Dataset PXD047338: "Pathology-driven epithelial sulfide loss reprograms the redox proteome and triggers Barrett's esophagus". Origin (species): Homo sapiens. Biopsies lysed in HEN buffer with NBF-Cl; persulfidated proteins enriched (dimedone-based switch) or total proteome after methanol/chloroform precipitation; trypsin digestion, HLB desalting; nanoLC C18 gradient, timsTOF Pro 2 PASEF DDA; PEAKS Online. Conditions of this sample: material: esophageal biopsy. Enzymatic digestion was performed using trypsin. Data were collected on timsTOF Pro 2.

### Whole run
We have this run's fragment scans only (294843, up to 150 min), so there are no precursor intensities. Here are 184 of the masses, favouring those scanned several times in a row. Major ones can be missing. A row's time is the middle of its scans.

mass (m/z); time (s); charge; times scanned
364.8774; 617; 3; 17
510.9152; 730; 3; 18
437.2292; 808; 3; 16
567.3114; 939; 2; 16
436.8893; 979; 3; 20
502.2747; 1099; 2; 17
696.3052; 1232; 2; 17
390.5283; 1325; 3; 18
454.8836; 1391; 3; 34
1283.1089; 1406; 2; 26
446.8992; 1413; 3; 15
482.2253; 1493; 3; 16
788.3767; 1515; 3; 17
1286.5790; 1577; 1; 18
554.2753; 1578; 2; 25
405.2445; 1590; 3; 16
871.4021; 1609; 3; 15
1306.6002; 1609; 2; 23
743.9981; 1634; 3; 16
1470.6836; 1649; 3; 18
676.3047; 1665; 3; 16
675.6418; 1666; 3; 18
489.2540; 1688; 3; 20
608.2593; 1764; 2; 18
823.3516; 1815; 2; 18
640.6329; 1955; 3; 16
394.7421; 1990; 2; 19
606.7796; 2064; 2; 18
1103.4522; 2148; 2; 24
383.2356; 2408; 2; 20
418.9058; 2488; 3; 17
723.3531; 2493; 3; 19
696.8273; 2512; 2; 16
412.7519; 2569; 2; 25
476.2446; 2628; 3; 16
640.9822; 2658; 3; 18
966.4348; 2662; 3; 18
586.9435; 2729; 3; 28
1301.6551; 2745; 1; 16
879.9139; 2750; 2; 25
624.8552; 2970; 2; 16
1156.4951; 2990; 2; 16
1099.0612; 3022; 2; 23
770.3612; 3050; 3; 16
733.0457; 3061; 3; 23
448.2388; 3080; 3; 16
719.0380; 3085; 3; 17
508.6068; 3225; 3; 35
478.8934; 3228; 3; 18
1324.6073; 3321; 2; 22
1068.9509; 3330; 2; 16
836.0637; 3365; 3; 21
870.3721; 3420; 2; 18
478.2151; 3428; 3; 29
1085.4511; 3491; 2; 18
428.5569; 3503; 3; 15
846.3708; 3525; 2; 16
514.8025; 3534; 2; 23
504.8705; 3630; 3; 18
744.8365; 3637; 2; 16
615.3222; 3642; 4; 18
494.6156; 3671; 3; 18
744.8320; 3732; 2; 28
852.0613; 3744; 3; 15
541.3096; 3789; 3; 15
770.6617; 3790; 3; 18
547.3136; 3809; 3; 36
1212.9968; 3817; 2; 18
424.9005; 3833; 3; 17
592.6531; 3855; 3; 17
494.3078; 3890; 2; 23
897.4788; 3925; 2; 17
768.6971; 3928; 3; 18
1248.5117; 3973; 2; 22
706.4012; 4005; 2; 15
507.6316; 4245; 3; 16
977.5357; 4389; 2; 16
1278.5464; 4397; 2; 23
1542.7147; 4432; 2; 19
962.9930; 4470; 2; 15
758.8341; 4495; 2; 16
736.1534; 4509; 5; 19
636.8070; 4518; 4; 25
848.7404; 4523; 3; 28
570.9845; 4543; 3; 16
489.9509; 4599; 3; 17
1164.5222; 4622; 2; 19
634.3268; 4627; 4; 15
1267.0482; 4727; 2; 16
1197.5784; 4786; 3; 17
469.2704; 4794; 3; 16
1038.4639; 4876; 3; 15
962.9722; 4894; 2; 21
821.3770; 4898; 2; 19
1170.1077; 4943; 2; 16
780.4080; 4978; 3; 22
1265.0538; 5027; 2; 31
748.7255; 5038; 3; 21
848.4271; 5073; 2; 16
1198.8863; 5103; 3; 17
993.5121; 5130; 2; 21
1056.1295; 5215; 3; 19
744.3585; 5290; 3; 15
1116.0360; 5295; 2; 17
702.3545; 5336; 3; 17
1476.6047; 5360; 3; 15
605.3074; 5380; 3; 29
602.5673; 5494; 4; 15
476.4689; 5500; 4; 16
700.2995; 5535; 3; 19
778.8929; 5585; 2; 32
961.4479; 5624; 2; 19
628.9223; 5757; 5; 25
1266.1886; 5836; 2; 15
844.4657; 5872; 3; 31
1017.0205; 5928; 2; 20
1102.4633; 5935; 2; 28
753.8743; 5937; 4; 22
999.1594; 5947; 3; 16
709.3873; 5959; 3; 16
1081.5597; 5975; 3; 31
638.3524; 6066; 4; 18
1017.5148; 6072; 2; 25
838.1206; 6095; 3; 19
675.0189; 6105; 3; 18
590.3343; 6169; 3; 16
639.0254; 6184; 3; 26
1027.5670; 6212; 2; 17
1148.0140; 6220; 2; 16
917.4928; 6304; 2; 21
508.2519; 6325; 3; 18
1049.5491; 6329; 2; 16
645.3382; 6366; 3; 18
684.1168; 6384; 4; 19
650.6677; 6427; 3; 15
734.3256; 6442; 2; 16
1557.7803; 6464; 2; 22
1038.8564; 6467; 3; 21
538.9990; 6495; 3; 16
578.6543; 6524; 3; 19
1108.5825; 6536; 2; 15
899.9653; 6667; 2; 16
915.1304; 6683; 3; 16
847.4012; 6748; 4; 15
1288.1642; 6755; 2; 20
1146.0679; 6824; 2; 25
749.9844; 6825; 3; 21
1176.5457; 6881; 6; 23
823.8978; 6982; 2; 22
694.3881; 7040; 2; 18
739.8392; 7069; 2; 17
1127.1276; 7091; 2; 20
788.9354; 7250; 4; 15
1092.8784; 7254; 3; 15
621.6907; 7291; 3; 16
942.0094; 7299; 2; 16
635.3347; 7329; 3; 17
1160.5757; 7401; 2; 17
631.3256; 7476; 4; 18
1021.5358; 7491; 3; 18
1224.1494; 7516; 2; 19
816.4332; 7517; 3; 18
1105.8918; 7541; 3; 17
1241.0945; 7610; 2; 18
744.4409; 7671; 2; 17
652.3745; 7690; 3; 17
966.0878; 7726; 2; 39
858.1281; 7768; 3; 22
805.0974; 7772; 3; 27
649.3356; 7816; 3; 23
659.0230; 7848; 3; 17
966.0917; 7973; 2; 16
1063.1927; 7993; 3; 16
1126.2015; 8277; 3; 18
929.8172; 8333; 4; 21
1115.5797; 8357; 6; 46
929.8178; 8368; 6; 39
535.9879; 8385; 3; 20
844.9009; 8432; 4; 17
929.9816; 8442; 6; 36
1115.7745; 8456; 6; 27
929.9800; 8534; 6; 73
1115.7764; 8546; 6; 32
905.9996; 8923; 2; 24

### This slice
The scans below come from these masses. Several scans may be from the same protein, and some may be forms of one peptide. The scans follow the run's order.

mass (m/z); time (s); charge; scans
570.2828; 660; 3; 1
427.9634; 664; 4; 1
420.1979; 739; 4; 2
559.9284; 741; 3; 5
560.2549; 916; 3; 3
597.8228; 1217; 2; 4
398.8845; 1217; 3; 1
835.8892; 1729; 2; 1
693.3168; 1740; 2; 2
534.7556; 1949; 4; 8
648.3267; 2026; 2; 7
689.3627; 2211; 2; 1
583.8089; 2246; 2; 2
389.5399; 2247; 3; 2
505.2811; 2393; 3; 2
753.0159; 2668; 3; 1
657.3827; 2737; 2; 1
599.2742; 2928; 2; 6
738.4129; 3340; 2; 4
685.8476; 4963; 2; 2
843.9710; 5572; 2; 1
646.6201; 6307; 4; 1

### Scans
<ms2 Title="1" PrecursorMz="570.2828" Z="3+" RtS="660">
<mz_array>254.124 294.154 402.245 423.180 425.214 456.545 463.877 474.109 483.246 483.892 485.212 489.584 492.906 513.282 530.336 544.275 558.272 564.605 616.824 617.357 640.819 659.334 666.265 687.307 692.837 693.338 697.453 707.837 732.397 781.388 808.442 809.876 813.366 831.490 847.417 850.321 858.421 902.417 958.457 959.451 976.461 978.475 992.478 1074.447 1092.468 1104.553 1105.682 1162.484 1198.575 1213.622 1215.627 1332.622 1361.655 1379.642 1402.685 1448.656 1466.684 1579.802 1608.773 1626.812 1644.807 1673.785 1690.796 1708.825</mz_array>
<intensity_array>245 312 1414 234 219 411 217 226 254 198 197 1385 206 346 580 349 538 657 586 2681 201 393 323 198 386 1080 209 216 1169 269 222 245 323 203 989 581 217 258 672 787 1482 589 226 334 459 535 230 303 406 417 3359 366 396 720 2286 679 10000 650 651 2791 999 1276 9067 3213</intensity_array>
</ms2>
Likeliest peptide: EISM(+15.99)QKEDDSKNLR
Reliability: 0.90
Identified fragments: 402.245: y3; 530.336: y4; 544.275: y9-NH3 2+; 564.605: prec-NH3 3+; 616.824: y10 2+; 732.397: y6; 781.388: y13-H2O 2+; 847.417: y7; 958.457: y8-H2O; 959.451: y8-NH3; 976.461: y8; 1074.447: b9-H2O; 1092.468: b9; 1104.553: y9; 1361.655: y11-H2O; 1379.642: y11; 1402.685: y12-CH4SO; 1448.656: y12-H2O; 1466.684: y12; 1579.802: y13

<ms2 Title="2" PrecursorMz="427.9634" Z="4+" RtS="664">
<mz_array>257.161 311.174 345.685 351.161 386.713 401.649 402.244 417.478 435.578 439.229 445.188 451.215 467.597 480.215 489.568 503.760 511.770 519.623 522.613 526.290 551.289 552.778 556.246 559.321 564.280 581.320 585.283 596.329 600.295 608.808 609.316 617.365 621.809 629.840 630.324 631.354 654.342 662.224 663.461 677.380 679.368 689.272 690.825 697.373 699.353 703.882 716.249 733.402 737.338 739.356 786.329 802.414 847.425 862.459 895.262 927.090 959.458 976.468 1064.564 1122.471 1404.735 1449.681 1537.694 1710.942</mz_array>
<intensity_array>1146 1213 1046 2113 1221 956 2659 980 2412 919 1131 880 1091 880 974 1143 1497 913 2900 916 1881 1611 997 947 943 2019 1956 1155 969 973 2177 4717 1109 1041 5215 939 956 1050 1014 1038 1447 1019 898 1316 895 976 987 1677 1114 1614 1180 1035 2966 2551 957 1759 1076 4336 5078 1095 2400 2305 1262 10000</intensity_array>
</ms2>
The same neutral mass as scan 1, in a different charge state and at about the same time. The peaks in common include that scan's y3, y7 and y8.
Likeliest peptide: EISM(+15.99)QKEDDSKNLR
Reliability: 0.90
Identified fragments: 257.161: y4-NH3 2+; 402.244: y3; 480.215: b8-H2O 2+; 489.568: y12 3+; 552.778: y9 2+; 617.365: y5; 847.425: y7; 976.468: y8; 1449.681: y12-NH3

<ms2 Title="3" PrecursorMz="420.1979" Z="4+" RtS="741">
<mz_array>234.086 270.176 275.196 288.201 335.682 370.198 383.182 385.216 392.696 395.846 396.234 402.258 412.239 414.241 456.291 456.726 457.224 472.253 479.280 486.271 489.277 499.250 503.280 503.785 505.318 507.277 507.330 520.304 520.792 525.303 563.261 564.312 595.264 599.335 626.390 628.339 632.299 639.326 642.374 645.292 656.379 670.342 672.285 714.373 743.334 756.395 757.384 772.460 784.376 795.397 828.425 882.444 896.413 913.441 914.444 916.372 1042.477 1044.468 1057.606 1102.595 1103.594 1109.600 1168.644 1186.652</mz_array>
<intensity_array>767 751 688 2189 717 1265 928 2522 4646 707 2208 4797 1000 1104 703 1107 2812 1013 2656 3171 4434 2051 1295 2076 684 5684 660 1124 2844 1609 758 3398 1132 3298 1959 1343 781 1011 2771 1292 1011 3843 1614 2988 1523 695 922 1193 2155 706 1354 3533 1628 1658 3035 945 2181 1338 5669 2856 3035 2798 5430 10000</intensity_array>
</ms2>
Likeliest peptide: VRNHYNEEM(+15.99)SNLR
Reliability: 0.99
Identified fragments: 288.201: y2; 383.182: y6 2+; 385.216: y3-NH3; 392.696: b6 2+; 457.224: b7 2+; 472.253: y4-NH3; 479.280: a4; 489.277: y4; 507.277: b4; 595.264: b9 2+; 670.342: b5; 743.334: b12-H2O 2+; 756.395: a6; 784.376: b6; 896.413: b7-NH3; 913.441: b7; 1042.477: b8

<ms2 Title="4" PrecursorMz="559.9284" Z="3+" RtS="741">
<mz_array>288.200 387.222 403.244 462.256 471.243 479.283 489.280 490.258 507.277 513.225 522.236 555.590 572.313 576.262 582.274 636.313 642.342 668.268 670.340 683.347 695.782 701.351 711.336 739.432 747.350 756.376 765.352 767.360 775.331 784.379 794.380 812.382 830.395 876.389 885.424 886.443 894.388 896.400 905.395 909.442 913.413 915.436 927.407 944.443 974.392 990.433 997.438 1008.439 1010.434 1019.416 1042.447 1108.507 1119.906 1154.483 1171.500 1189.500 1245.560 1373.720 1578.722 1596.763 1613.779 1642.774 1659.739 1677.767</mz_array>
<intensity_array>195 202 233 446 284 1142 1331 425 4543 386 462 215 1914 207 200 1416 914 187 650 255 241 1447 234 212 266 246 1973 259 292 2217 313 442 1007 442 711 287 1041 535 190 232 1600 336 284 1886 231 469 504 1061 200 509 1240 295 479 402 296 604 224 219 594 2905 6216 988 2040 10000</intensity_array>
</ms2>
The same neutral mass as scan 3, at another charge and at about the same time. Recurring here: that scan's b4, b5, b6, y2 and y4.
Likeliest peptide: VRNHYNEEM(+15.99)SNLR
Reliability: 0.99
Identified fragments: 288.200: y2; 479.283: a4; 489.280: y4; 490.258: b4-NH3; 507.277: b4; 513.225: b8-NH3 2+; 572.313: y5-CH4SO; 636.313: y5; 642.342: a5; 670.340: b5; 695.782: b11 2+; 701.351: y6-CH4SO; 747.350: y6-H2O; 765.352: y6; 767.360: b6-NH3; 784.379: b6; 830.395: y7-CH4SO; 876.389: y7-H2O; 885.424: a7; 894.388: y7; 896.400: b7-NH3; 913.413: b7; 944.443: y8-CH4SO; 990.433: y8-H2O; 1008.439: y8; 1154.483: y9-NH3; 1171.500: y9; 1189.500: b9; 1578.722: y12; 1677.767: prec

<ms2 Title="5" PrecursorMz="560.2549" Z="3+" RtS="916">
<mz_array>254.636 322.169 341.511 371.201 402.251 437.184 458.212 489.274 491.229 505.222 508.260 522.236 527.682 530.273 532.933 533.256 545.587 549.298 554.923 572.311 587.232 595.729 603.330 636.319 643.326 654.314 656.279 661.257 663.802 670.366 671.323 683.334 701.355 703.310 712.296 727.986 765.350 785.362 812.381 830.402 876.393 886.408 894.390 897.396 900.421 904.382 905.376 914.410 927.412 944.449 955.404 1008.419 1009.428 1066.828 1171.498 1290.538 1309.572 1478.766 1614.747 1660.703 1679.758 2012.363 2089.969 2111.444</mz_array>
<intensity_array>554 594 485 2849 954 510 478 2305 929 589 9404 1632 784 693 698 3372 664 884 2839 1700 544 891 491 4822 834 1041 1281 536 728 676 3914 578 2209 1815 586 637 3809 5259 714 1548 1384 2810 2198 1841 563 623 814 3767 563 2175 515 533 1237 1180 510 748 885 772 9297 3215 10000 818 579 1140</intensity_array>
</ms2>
Compared with scan 4, this peptide measures about 0.98 Da heavier. The peaks in common include that scan's y4, y5, y6, y7 and y9. Moved by the same mass: that scan's b4 to 508.260, b5 to 671.323, b6 to 785.362, b7 to 914.410.
Likeliest peptide: VRN(+0.98)HYNEEM(+15.99)SNLR
Reliability: 0.98
Identified fragments: 254.636: b4 2+; 371.201: b3; 402.251: y3; 489.274: y4; 491.229: b4-NH3; 508.260: b4; 522.236: b8 2+; 572.311: y5-CH4SO; 587.232: b9-NH3 2+; 636.319: y5; 643.326: a5; 671.323: b5; 701.355: y6-CH4SO; 712.296: y11 2+; 765.350: y6; 785.362: b6; 830.402: y7-CH4SO; 876.393: y7-H2O; 886.408: a7; 894.390: y7; 897.396: b7-NH3; 914.410: b7; 1171.498: y9; 1290.538: y10-H2O

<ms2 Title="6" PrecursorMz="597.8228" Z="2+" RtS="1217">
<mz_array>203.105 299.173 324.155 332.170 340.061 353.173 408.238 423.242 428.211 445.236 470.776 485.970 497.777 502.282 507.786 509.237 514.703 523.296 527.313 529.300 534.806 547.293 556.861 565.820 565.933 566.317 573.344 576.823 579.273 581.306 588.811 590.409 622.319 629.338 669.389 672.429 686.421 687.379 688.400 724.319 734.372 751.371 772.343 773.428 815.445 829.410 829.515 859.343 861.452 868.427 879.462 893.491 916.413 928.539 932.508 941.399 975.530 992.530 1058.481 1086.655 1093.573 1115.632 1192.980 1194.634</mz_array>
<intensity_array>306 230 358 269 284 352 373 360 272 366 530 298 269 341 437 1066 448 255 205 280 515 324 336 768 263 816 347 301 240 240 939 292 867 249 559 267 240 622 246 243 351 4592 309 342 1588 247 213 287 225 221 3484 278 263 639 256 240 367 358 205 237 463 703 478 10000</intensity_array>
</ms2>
Likeliest peptide: TTIKEISM(+15.99)QK
Reliability: 0.99
Identified fragments: 203.105: b2; 445.236: y4-CH4SO; 509.237: y4; 547.293: y9 2+; 565.820: prec-CH4SO 2+; 566.317: prec-CH4SO 2+ isotope; 588.811: prec-H2O 2+; 622.319: y5; 669.389: b6-NH3; 686.421: b6; 751.371: y6; 773.428: b7; 861.452: y7-H2O; 879.462: y7; 928.539: y8-CH4SO; 975.530: y8-NH3; 992.530: y8; 1093.573: y9; 1194.634: prec

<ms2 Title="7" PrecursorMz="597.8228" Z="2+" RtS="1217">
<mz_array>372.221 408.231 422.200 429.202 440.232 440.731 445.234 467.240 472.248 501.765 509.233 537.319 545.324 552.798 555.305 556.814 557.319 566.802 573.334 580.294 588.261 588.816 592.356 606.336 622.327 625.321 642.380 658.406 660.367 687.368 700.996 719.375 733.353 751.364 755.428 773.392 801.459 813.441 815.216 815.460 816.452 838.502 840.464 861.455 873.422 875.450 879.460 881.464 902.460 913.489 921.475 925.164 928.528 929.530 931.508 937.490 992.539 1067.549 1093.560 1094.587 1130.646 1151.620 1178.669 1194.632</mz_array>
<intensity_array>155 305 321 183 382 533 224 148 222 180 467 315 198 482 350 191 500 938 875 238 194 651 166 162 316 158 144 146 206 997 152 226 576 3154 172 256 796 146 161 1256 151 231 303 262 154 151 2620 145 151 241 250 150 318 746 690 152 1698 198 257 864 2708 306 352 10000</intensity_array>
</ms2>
Same precursor as scan 6 and at about the same time. The peaks in common include scan 6's y4, y5, y6, y7 and y8.
Likeliest peptide: TTIKEISM(+15.99)QK
Reliability: 0.99
Identified fragments: 408.231: y7-CH4SO 2+; 422.200: y3; 440.232: y7 2+; 509.233: y4; 545.324: a5; 555.305: b5-H2O; 573.334: b5; 588.816: prec-H2O 2+; 622.327: y5; 687.368: y6-CH4SO; 733.353: y6-H2O; 751.364: y6; 755.428: b7-H2O; 815.460: y7-CH4SO; 861.455: y7-H2O; 879.460: y7; 902.460: b8-H2O; 992.539: y8; 1194.632: prec

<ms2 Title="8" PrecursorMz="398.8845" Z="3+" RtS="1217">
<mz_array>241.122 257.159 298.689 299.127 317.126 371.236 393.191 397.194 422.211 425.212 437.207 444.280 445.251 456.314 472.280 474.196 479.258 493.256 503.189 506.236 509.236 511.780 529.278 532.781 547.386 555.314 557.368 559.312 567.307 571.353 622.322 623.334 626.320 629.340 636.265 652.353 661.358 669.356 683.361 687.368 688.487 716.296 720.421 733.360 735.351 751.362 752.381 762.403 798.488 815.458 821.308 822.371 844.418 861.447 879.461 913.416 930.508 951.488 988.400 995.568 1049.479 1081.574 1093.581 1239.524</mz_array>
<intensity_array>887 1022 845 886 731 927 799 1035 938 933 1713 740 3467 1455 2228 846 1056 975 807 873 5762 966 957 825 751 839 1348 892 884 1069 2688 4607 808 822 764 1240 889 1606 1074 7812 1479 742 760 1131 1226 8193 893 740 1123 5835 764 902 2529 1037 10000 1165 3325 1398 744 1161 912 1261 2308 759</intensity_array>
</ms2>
The same neutral mass as scan 6, in a different charge state and at about the same time. Recurring here: that scan's y4, y5, y6, y7 and y9.
Likeliest peptide: TTIKEISM(+15.99)QK
Reliability: 0.99
Identified fragments: 257.159: y2-H2O; 422.211: y3; 444.280: b4; 509.236: y4; 555.314: b5-H2O; 622.322: y5; 687.368: y6-CH4SO; 733.360: y6-H2O; 751.362: y6; 815.458: y7-CH4SO; 861.447: y7-H2O; 879.461: y7; 1093.581: y9

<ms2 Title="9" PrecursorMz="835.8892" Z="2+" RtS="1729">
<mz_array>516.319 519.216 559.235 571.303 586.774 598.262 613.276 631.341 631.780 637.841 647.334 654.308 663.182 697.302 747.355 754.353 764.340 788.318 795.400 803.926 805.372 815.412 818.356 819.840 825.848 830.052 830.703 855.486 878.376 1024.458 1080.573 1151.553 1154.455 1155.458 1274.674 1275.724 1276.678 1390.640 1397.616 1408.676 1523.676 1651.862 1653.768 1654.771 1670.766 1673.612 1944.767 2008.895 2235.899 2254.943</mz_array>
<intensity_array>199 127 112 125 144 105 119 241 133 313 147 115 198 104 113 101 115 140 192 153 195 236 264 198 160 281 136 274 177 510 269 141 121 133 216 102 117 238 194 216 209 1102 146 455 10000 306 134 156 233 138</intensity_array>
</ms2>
Likeliest peptide: FDQQKN(+0.98)DYDQLQK
Reliability: 0.60
Identified fragments: 516.319: y4; 519.216: b4; 631.341: y5; 1024.458: y8; 1155.458: b9; 1390.640: y11-H2O; 1408.676: y11; 1523.676: y12; 1670.766: prec

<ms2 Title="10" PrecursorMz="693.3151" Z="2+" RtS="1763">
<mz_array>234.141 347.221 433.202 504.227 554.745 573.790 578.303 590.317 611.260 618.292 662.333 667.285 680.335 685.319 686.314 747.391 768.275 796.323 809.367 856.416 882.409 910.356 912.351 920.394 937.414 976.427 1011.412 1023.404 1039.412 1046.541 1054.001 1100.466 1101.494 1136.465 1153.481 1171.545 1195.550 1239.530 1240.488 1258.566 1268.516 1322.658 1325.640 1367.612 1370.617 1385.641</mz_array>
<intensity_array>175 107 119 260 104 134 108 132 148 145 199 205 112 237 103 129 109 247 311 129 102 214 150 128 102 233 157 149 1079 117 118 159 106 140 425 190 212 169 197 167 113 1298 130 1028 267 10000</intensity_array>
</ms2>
Likeliest peptide: RW(+31.99)EYENELSK
Reliability: 0.40
Identified fragments: 234.141: y2; 433.202: y7-NH3 2+; 504.227: b3; 590.317: y5; 611.260: b9-H2O 2+; 667.285: b4; 796.323: b5; 882.409: y7; 910.356: b6; 1011.412: a7; 1039.412: b7; 1239.530: b9; 1385.641: prec

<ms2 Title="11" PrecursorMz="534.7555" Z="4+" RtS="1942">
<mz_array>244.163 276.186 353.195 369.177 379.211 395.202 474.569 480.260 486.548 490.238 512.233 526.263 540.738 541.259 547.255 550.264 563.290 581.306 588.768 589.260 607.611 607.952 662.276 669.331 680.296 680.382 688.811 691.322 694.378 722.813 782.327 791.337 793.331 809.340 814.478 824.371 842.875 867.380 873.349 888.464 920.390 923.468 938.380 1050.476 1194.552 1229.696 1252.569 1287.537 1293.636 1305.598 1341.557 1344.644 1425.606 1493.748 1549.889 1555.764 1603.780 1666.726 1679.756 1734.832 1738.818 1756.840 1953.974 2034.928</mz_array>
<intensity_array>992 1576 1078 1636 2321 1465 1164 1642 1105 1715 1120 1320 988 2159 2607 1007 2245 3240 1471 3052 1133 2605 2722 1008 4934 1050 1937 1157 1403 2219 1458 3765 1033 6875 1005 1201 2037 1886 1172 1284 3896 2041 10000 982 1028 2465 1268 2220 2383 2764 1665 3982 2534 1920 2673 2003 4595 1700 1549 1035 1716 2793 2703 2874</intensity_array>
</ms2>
Likeliest peptide: TTIHQLTM(+15.99)QKEEDT(-18.01)SGYR
Reliability: 0.40
Alternatives: TTIHQLTM(+15.99)QKEEDTS(-18.01)GYR (0.35); TTIHQLTM(+15.99)QKEED(-18.01)TSGYR (0.15)
Identified fragments under the best match: 395.202: y3; 547.255: y5-H2O; 563.290: b5-H2O; 581.306: b5; 588.768: y10-H2O 2+; 589.260: y10-NH3 2+; 607.611: y15 3+; 662.276: y11-H2O 2+; 680.296: y6; 694.378: b6; 791.337: y7-H2O; 809.340: y7; 920.390: y8-H2O; 938.380: y8; 1194.552: y10; 1341.557: y11; 1425.606: y12-NH3; 1666.726: y14-NH3; 1734.832: b16-CH4SO; 2034.928: y17

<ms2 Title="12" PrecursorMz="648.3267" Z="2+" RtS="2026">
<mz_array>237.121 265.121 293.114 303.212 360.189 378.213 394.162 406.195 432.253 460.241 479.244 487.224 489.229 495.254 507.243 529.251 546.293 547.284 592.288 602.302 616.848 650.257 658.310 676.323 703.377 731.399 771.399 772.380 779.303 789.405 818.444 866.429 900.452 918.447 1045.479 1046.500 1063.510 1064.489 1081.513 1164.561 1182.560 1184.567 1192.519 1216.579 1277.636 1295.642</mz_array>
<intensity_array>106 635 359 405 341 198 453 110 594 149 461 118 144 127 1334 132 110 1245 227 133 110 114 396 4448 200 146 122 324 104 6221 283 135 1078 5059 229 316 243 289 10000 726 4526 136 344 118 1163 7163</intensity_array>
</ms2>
Likeliest peptide: LTYEIEDEKR
Reliability: 0.99
Identified fragments: 293.114: int(YE); 303.212: y2; 360.189: b3-H2O; 394.162: int(TYE); 406.195: int(YEI); 432.253: y3; 489.229: b4-H2O; 507.243: b4; 547.284: y4; 658.310: y5-H2O; 676.323: y5; 771.399: y6-H2O; 772.380: y6-NH3; 789.405: y6; 918.447: y7; 1063.510: y8-H2O; 1064.489: y8-NH3; 1081.513: y8; 1164.561: y9-H2O; 1182.560: y9; 1295.642: prec

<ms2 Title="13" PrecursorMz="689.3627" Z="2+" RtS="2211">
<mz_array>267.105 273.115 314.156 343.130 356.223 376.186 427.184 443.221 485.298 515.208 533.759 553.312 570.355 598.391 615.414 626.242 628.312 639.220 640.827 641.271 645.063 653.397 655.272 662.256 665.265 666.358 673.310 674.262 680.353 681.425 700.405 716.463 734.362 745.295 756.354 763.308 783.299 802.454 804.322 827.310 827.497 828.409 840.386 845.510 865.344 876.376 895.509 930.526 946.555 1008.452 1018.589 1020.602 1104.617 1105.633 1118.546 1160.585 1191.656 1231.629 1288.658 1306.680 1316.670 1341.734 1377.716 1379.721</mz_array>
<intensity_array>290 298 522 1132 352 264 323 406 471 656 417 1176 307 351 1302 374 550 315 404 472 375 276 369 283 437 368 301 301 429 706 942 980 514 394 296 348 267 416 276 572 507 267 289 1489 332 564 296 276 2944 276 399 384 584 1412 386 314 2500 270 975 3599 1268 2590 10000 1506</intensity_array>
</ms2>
Likeliest peptide: AN(+0.98)SSATETINKLK
Reliability: 0.95
Identified fragments: 343.130: b4-H2O; 515.208: b6-H2O; 598.391: y5-NH3; 615.414: y5; 662.256: b7; 680.353: prec-H2O 2+; 716.463: y6; 745.295: b8-H2O; 763.308: b8; 827.497: y7-H2O; 845.510: y7; 946.555: y8; 1104.617: y10; 1118.546: b11; 1191.656: y11; 1231.629: b12; 1288.658: y12-H2O; 1306.680: y12; 1377.716: prec

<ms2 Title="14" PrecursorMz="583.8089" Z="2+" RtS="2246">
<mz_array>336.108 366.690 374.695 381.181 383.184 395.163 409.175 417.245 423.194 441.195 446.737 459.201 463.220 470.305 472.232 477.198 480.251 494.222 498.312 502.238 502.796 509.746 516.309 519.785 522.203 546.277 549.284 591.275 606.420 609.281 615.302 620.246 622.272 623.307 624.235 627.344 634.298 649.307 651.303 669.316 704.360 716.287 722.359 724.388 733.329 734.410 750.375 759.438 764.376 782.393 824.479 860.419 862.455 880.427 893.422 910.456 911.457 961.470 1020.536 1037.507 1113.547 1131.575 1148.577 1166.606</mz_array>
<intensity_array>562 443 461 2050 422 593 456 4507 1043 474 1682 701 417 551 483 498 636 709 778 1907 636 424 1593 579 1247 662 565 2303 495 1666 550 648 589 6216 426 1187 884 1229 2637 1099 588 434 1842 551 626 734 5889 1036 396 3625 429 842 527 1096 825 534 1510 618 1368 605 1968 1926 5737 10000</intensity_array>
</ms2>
Likeliest peptide: KQQLEVELR with an aluminium ion in place of three protons (+23.958 Da); the site is not settled
Reliability: 0.90
Identified fragments: 366.690: b6-H2O 2+; 383.184: y6-NH3 2+; 417.245: y3; 470.305: a4; 494.222: int(QLE(+23.96)V); 498.312: b4; 516.309: y4; 623.307: a5; 651.303: b5; 669.316: y5; 750.375: b6; 764.376: y6-H2O; 782.393: y6; 893.422: y7-NH3; 910.456: y7; 1166.606: prec

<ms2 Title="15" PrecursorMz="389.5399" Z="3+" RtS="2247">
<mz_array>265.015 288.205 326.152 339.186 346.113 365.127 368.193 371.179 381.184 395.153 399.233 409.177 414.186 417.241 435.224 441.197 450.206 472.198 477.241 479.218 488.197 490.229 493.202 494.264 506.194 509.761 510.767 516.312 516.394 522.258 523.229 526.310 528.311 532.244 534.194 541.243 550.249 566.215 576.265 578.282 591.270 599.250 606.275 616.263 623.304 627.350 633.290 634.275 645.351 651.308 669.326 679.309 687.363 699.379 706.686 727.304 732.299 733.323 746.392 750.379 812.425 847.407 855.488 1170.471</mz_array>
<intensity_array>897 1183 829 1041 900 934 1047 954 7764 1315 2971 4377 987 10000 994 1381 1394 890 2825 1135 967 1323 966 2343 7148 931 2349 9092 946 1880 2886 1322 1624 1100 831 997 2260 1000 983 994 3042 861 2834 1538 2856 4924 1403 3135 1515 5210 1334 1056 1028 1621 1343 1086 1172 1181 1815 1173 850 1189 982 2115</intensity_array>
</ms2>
The same neutral mass and time as scan 14, whose b5, b6, y3, y4 and y5 recur. So it is probably the same peptide, though this scan can't settle it alone.
Likeliest peptide: unassigned

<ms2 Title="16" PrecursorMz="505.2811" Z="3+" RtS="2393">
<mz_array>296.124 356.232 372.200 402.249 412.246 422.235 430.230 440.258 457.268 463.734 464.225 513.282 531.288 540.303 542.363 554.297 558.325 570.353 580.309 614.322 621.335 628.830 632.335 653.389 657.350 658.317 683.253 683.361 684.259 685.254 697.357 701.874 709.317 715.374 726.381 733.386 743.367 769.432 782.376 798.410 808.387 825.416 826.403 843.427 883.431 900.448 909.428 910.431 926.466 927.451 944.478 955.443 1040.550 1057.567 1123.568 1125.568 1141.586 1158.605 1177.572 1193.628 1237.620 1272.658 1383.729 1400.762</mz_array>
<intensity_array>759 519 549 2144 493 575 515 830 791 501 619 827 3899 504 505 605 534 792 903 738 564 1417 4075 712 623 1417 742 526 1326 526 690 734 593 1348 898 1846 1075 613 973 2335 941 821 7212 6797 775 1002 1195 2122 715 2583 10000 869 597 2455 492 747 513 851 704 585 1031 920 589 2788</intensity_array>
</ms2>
Likeliest peptide: LKNTLTQT(-18.01)TENLR
Reliability: 0.85
Identified fragments: 356.232: b3; 402.249: y3; 430.230: int(NTLT); 440.258: b4-NH3; 457.268: b4; 463.734: y8-H2O 2+; 464.225: y8-NH3 2+; 513.282: y4-H2O; 531.288: y4; 542.363: a5; 570.353: b5; 614.322: y5-H2O; 632.335: y5; 653.389: b6-H2O; 697.357: y6-H2O; 715.374: y6; 825.416: y7-H2O; 826.403: y7-NH3; 843.427: y7; 926.466: y8-H2O; 927.451: y8-NH3; 944.478: y8; 1040.550: y9-NH3; 1057.567: y9; 1141.586: y10-NH3; 1158.605: y10; 1272.658: y11; 1383.729: y12-NH3; 1400.762: y12

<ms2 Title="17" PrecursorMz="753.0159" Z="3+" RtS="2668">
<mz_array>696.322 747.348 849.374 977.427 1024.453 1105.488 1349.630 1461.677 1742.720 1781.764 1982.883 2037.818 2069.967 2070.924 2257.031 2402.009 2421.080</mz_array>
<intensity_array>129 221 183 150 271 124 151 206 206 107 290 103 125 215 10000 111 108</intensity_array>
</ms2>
Likeliest peptide: SVEDRFDQQKN(+0.98)DYDQLQK
Reliability: 0.60
Alternatives: SVEDRFDQQKNDYDQ(+0.98)LQK (0.15); SVEDRFDQQKNDYDQLQ(+0.98)K (0.15)
Identified fragments under the best match: 696.322: y11-NH3 2+; 747.348: prec-NH3 3+; 849.374: b7; 977.427: b8; 1024.453: y8; 1105.488: b9; 1982.883: b16; 2070.924: y16; 2257.031: prec

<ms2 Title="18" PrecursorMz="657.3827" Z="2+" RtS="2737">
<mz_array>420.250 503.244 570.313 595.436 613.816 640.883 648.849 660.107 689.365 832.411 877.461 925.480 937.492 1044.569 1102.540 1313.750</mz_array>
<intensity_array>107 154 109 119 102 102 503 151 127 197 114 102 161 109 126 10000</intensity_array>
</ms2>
Likeliest peptide: LRVLLQEEGTR
Reliability: 0.90
Identified fragments: 595.436: b5; 832.411: y7; 1044.569: y9; 1313.750: prec

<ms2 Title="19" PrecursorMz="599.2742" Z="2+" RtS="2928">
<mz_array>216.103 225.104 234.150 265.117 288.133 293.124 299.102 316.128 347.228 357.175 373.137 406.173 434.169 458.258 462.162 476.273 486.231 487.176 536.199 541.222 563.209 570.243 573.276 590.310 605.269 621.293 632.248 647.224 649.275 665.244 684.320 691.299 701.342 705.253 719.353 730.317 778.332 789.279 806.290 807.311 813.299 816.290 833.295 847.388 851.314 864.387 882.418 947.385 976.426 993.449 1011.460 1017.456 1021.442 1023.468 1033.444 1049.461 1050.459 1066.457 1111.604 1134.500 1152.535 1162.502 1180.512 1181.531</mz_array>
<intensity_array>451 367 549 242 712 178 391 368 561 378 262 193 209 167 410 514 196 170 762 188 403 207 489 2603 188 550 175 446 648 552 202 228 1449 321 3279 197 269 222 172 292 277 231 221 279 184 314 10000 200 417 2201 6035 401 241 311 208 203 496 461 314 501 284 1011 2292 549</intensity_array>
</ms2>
Likeliest peptide: WEYENELSK
Reliability: 0.99
Identified fragments: 288.133: a2; 316.128: b2; 347.228: y3; 357.175: int(NEL); 373.137: int(ENE); 458.258: y4-H2O; 476.273: y4; 536.199: int(EYEN); 590.310: y5; 701.342: y6-H2O; 705.253: b5-NH3; 719.353: y6; 851.314: b6; 882.418: y7; 993.449: y8-H2O; 1011.460: y8

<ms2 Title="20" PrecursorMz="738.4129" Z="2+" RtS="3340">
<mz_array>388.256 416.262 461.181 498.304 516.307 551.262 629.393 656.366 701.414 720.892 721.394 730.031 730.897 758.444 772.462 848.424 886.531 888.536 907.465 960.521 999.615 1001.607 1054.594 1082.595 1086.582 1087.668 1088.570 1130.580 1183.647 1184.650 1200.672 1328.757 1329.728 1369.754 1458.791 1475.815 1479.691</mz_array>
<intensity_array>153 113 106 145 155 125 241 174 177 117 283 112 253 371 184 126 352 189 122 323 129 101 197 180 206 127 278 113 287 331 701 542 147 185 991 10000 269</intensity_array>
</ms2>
Likeliest peptide: FQNSLKELQLQK
Reliability: 0.99
Identified fragments: 388.256: y3; 498.304: y4-H2O; 516.307: y4; 629.393: y5; 656.366: b11-H2O 2+; 758.444: y6; 886.531: y7; 960.521: b8; 999.615: y8; 1088.570: b9; 1183.647: b10-H2O; 1184.650: b10-NH3; 1200.672: y10; 1328.757: y11; 1329.728: b11; 1475.815: prec

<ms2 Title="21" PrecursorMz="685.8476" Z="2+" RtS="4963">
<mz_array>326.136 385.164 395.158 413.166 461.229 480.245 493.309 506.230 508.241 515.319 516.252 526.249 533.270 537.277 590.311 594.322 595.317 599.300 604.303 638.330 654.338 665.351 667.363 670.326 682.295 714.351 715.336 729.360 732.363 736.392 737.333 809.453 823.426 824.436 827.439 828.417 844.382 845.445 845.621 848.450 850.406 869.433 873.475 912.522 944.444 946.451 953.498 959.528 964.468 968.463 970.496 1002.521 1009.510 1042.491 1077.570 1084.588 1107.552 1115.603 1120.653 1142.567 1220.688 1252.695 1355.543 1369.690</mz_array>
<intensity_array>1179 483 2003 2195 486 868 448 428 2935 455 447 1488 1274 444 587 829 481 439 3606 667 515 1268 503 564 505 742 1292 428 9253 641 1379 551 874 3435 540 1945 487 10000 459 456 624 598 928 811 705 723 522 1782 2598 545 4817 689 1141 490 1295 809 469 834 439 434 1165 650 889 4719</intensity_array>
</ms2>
Likeliest peptide: LN(-17.03)DSILQATEQR
Reliability: 0.70
Identified fragments: 326.136: b3; 395.158: b4-H2O; 413.166: b4; 508.241: b5-H2O; 526.249: b5; 533.270: y4; 604.303: y5; 714.351: y6-H2O; 715.336: y6-NH3; 732.363: y6; 827.439: y7-H2O; 828.417: y7-NH3; 845.445: y7; 1142.567: y10-H2O

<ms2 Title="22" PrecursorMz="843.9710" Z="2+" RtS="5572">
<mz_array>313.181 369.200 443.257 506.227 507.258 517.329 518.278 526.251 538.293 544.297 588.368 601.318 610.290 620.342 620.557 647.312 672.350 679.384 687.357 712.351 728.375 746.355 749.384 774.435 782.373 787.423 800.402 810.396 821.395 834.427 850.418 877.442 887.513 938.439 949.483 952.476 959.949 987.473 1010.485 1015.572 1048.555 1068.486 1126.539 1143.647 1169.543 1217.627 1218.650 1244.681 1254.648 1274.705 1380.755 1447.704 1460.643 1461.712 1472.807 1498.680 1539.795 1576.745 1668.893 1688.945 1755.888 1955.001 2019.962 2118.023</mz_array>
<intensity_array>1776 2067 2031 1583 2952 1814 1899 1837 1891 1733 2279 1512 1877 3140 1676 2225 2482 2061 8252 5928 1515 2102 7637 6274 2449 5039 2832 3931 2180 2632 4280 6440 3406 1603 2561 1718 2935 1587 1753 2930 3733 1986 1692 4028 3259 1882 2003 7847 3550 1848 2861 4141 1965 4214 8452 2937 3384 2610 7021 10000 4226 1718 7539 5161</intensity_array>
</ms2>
Likeliest peptide: ITN(+0.98)LTQQLEQASIVK
Reliability: 0.98
Identified fragments: 443.257: b4; 517.329: y5; 544.297: b5; 672.350: b6; 679.384: y12 2+; 728.375: y13-NH3 2+; 774.435: y7; 787.423: y14 2+; 800.402: b7; 887.513: y8; 1015.572: y9; 1143.647: y10; 1244.681: y11; 1472.807: y13

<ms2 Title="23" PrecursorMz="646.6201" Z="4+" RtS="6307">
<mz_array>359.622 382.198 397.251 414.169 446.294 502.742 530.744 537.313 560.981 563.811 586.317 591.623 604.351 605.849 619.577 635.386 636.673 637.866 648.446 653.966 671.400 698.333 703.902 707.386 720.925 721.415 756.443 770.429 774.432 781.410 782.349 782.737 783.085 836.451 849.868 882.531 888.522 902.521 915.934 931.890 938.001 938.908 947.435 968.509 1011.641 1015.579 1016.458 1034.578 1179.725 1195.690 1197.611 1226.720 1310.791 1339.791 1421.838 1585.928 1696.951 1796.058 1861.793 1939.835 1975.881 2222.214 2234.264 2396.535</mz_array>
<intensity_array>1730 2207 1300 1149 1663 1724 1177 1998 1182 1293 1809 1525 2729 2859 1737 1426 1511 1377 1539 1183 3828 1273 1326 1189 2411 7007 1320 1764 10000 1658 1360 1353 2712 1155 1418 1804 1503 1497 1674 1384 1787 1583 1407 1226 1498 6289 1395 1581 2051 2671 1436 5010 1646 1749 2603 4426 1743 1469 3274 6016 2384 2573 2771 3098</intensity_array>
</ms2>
Relative to scan 22, this peptide measures about 896.52 Da heavier. Recurring here: scan 22's y7 and y9. Moved by the same mass: that scan's b4 to 1339.791 (b12 here), b7 to 1696.951 (b15 here).
Likeliest peptide: SLKEQAIKITNLTQQLEQASIVK
Reliability: 0.90
Identified fragments: 446.294: y4; 563.811: y10-NH3 2+; 586.317: b5; 720.925: b13 2+; 770.429: b7; 774.432: y7; 1015.579: y9; 1226.720: b11; 1339.791: b12; 1696.951: b15

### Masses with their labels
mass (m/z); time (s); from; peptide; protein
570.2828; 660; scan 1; EISM(+15.99)QKEDDSKNLR; DSP
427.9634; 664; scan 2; EISM(+15.99)QKEDDSKNLR; DSP
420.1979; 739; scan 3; VRNHYNEEM(+15.99)SNLR; DSP
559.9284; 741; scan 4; VRNHYNEEM(+15.99)SNLR; DSP
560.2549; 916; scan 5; VRN(+0.98)HYNEEM(+15.99)SNLR; DSP
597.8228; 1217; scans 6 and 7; TTIKEISM(+15.99)QK; DSP
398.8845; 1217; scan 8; TTIKEISM(+15.99)QK; DSP
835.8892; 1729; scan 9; FDQQKN(+0.98)DYDQLQK (uncertain); DSP, if the peptide is right
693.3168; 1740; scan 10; RW(+31.99)EYENELSK (only a guess); DSP, if the peptide is right
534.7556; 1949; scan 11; TTIHQLTM(+15.99)QKEEDT(-18.01)SGYR (site uncertain); DSP
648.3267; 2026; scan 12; LTYEIEDEKR; DSP
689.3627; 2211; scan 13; AN(+0.98)SSATETINKLK; DSP
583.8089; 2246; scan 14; KQQLEVELR, carrying an aluminium ion in place of three protons (+23.958 Da) at an undetermined site; DSP
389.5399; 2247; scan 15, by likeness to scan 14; KQQLEVELR plus an aluminium ion in place of three protons (+23.958 Da), site not determined; DSP
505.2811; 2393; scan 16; LKNTLTQT(-18.01)TENLR; DSP
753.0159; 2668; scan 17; SVEDRFDQQKN(+0.98)DYDQLQK (site uncertain); DSP
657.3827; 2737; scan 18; LRVLLQEEGTR; DSP
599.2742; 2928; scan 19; WEYENELSK; DSP
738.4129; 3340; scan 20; FQNSLKELQLQK; DSP
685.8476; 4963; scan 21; LN(-17.03)DSILQATEQR (uncertain); DSP, if the peptide is right
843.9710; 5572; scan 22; ITN(+0.98)LTQQLEQASIVK; DSP
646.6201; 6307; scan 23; SLKEQAIKITNLTQQLEQASIVK; DSP

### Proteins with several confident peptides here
- Scans 1, 2, 3, 4, 5, 6, 7, 8, 11, 12, 13, 14, 16, 17, 18, 19, 20, 22 and 23: 14 peptides of Desmoplakin (DSP, P15924). These scans cover residues 1114-1123, 1127-1144, 1174-1184, 1195-1207, 1219-1236, 1342-1350, 1375-1392, 1412-1424, 1444-1452, 1517-1529, 1559-1570 and 1604-1626 of its 2871 residues. Scans 9, 10 and 21 may belong here too.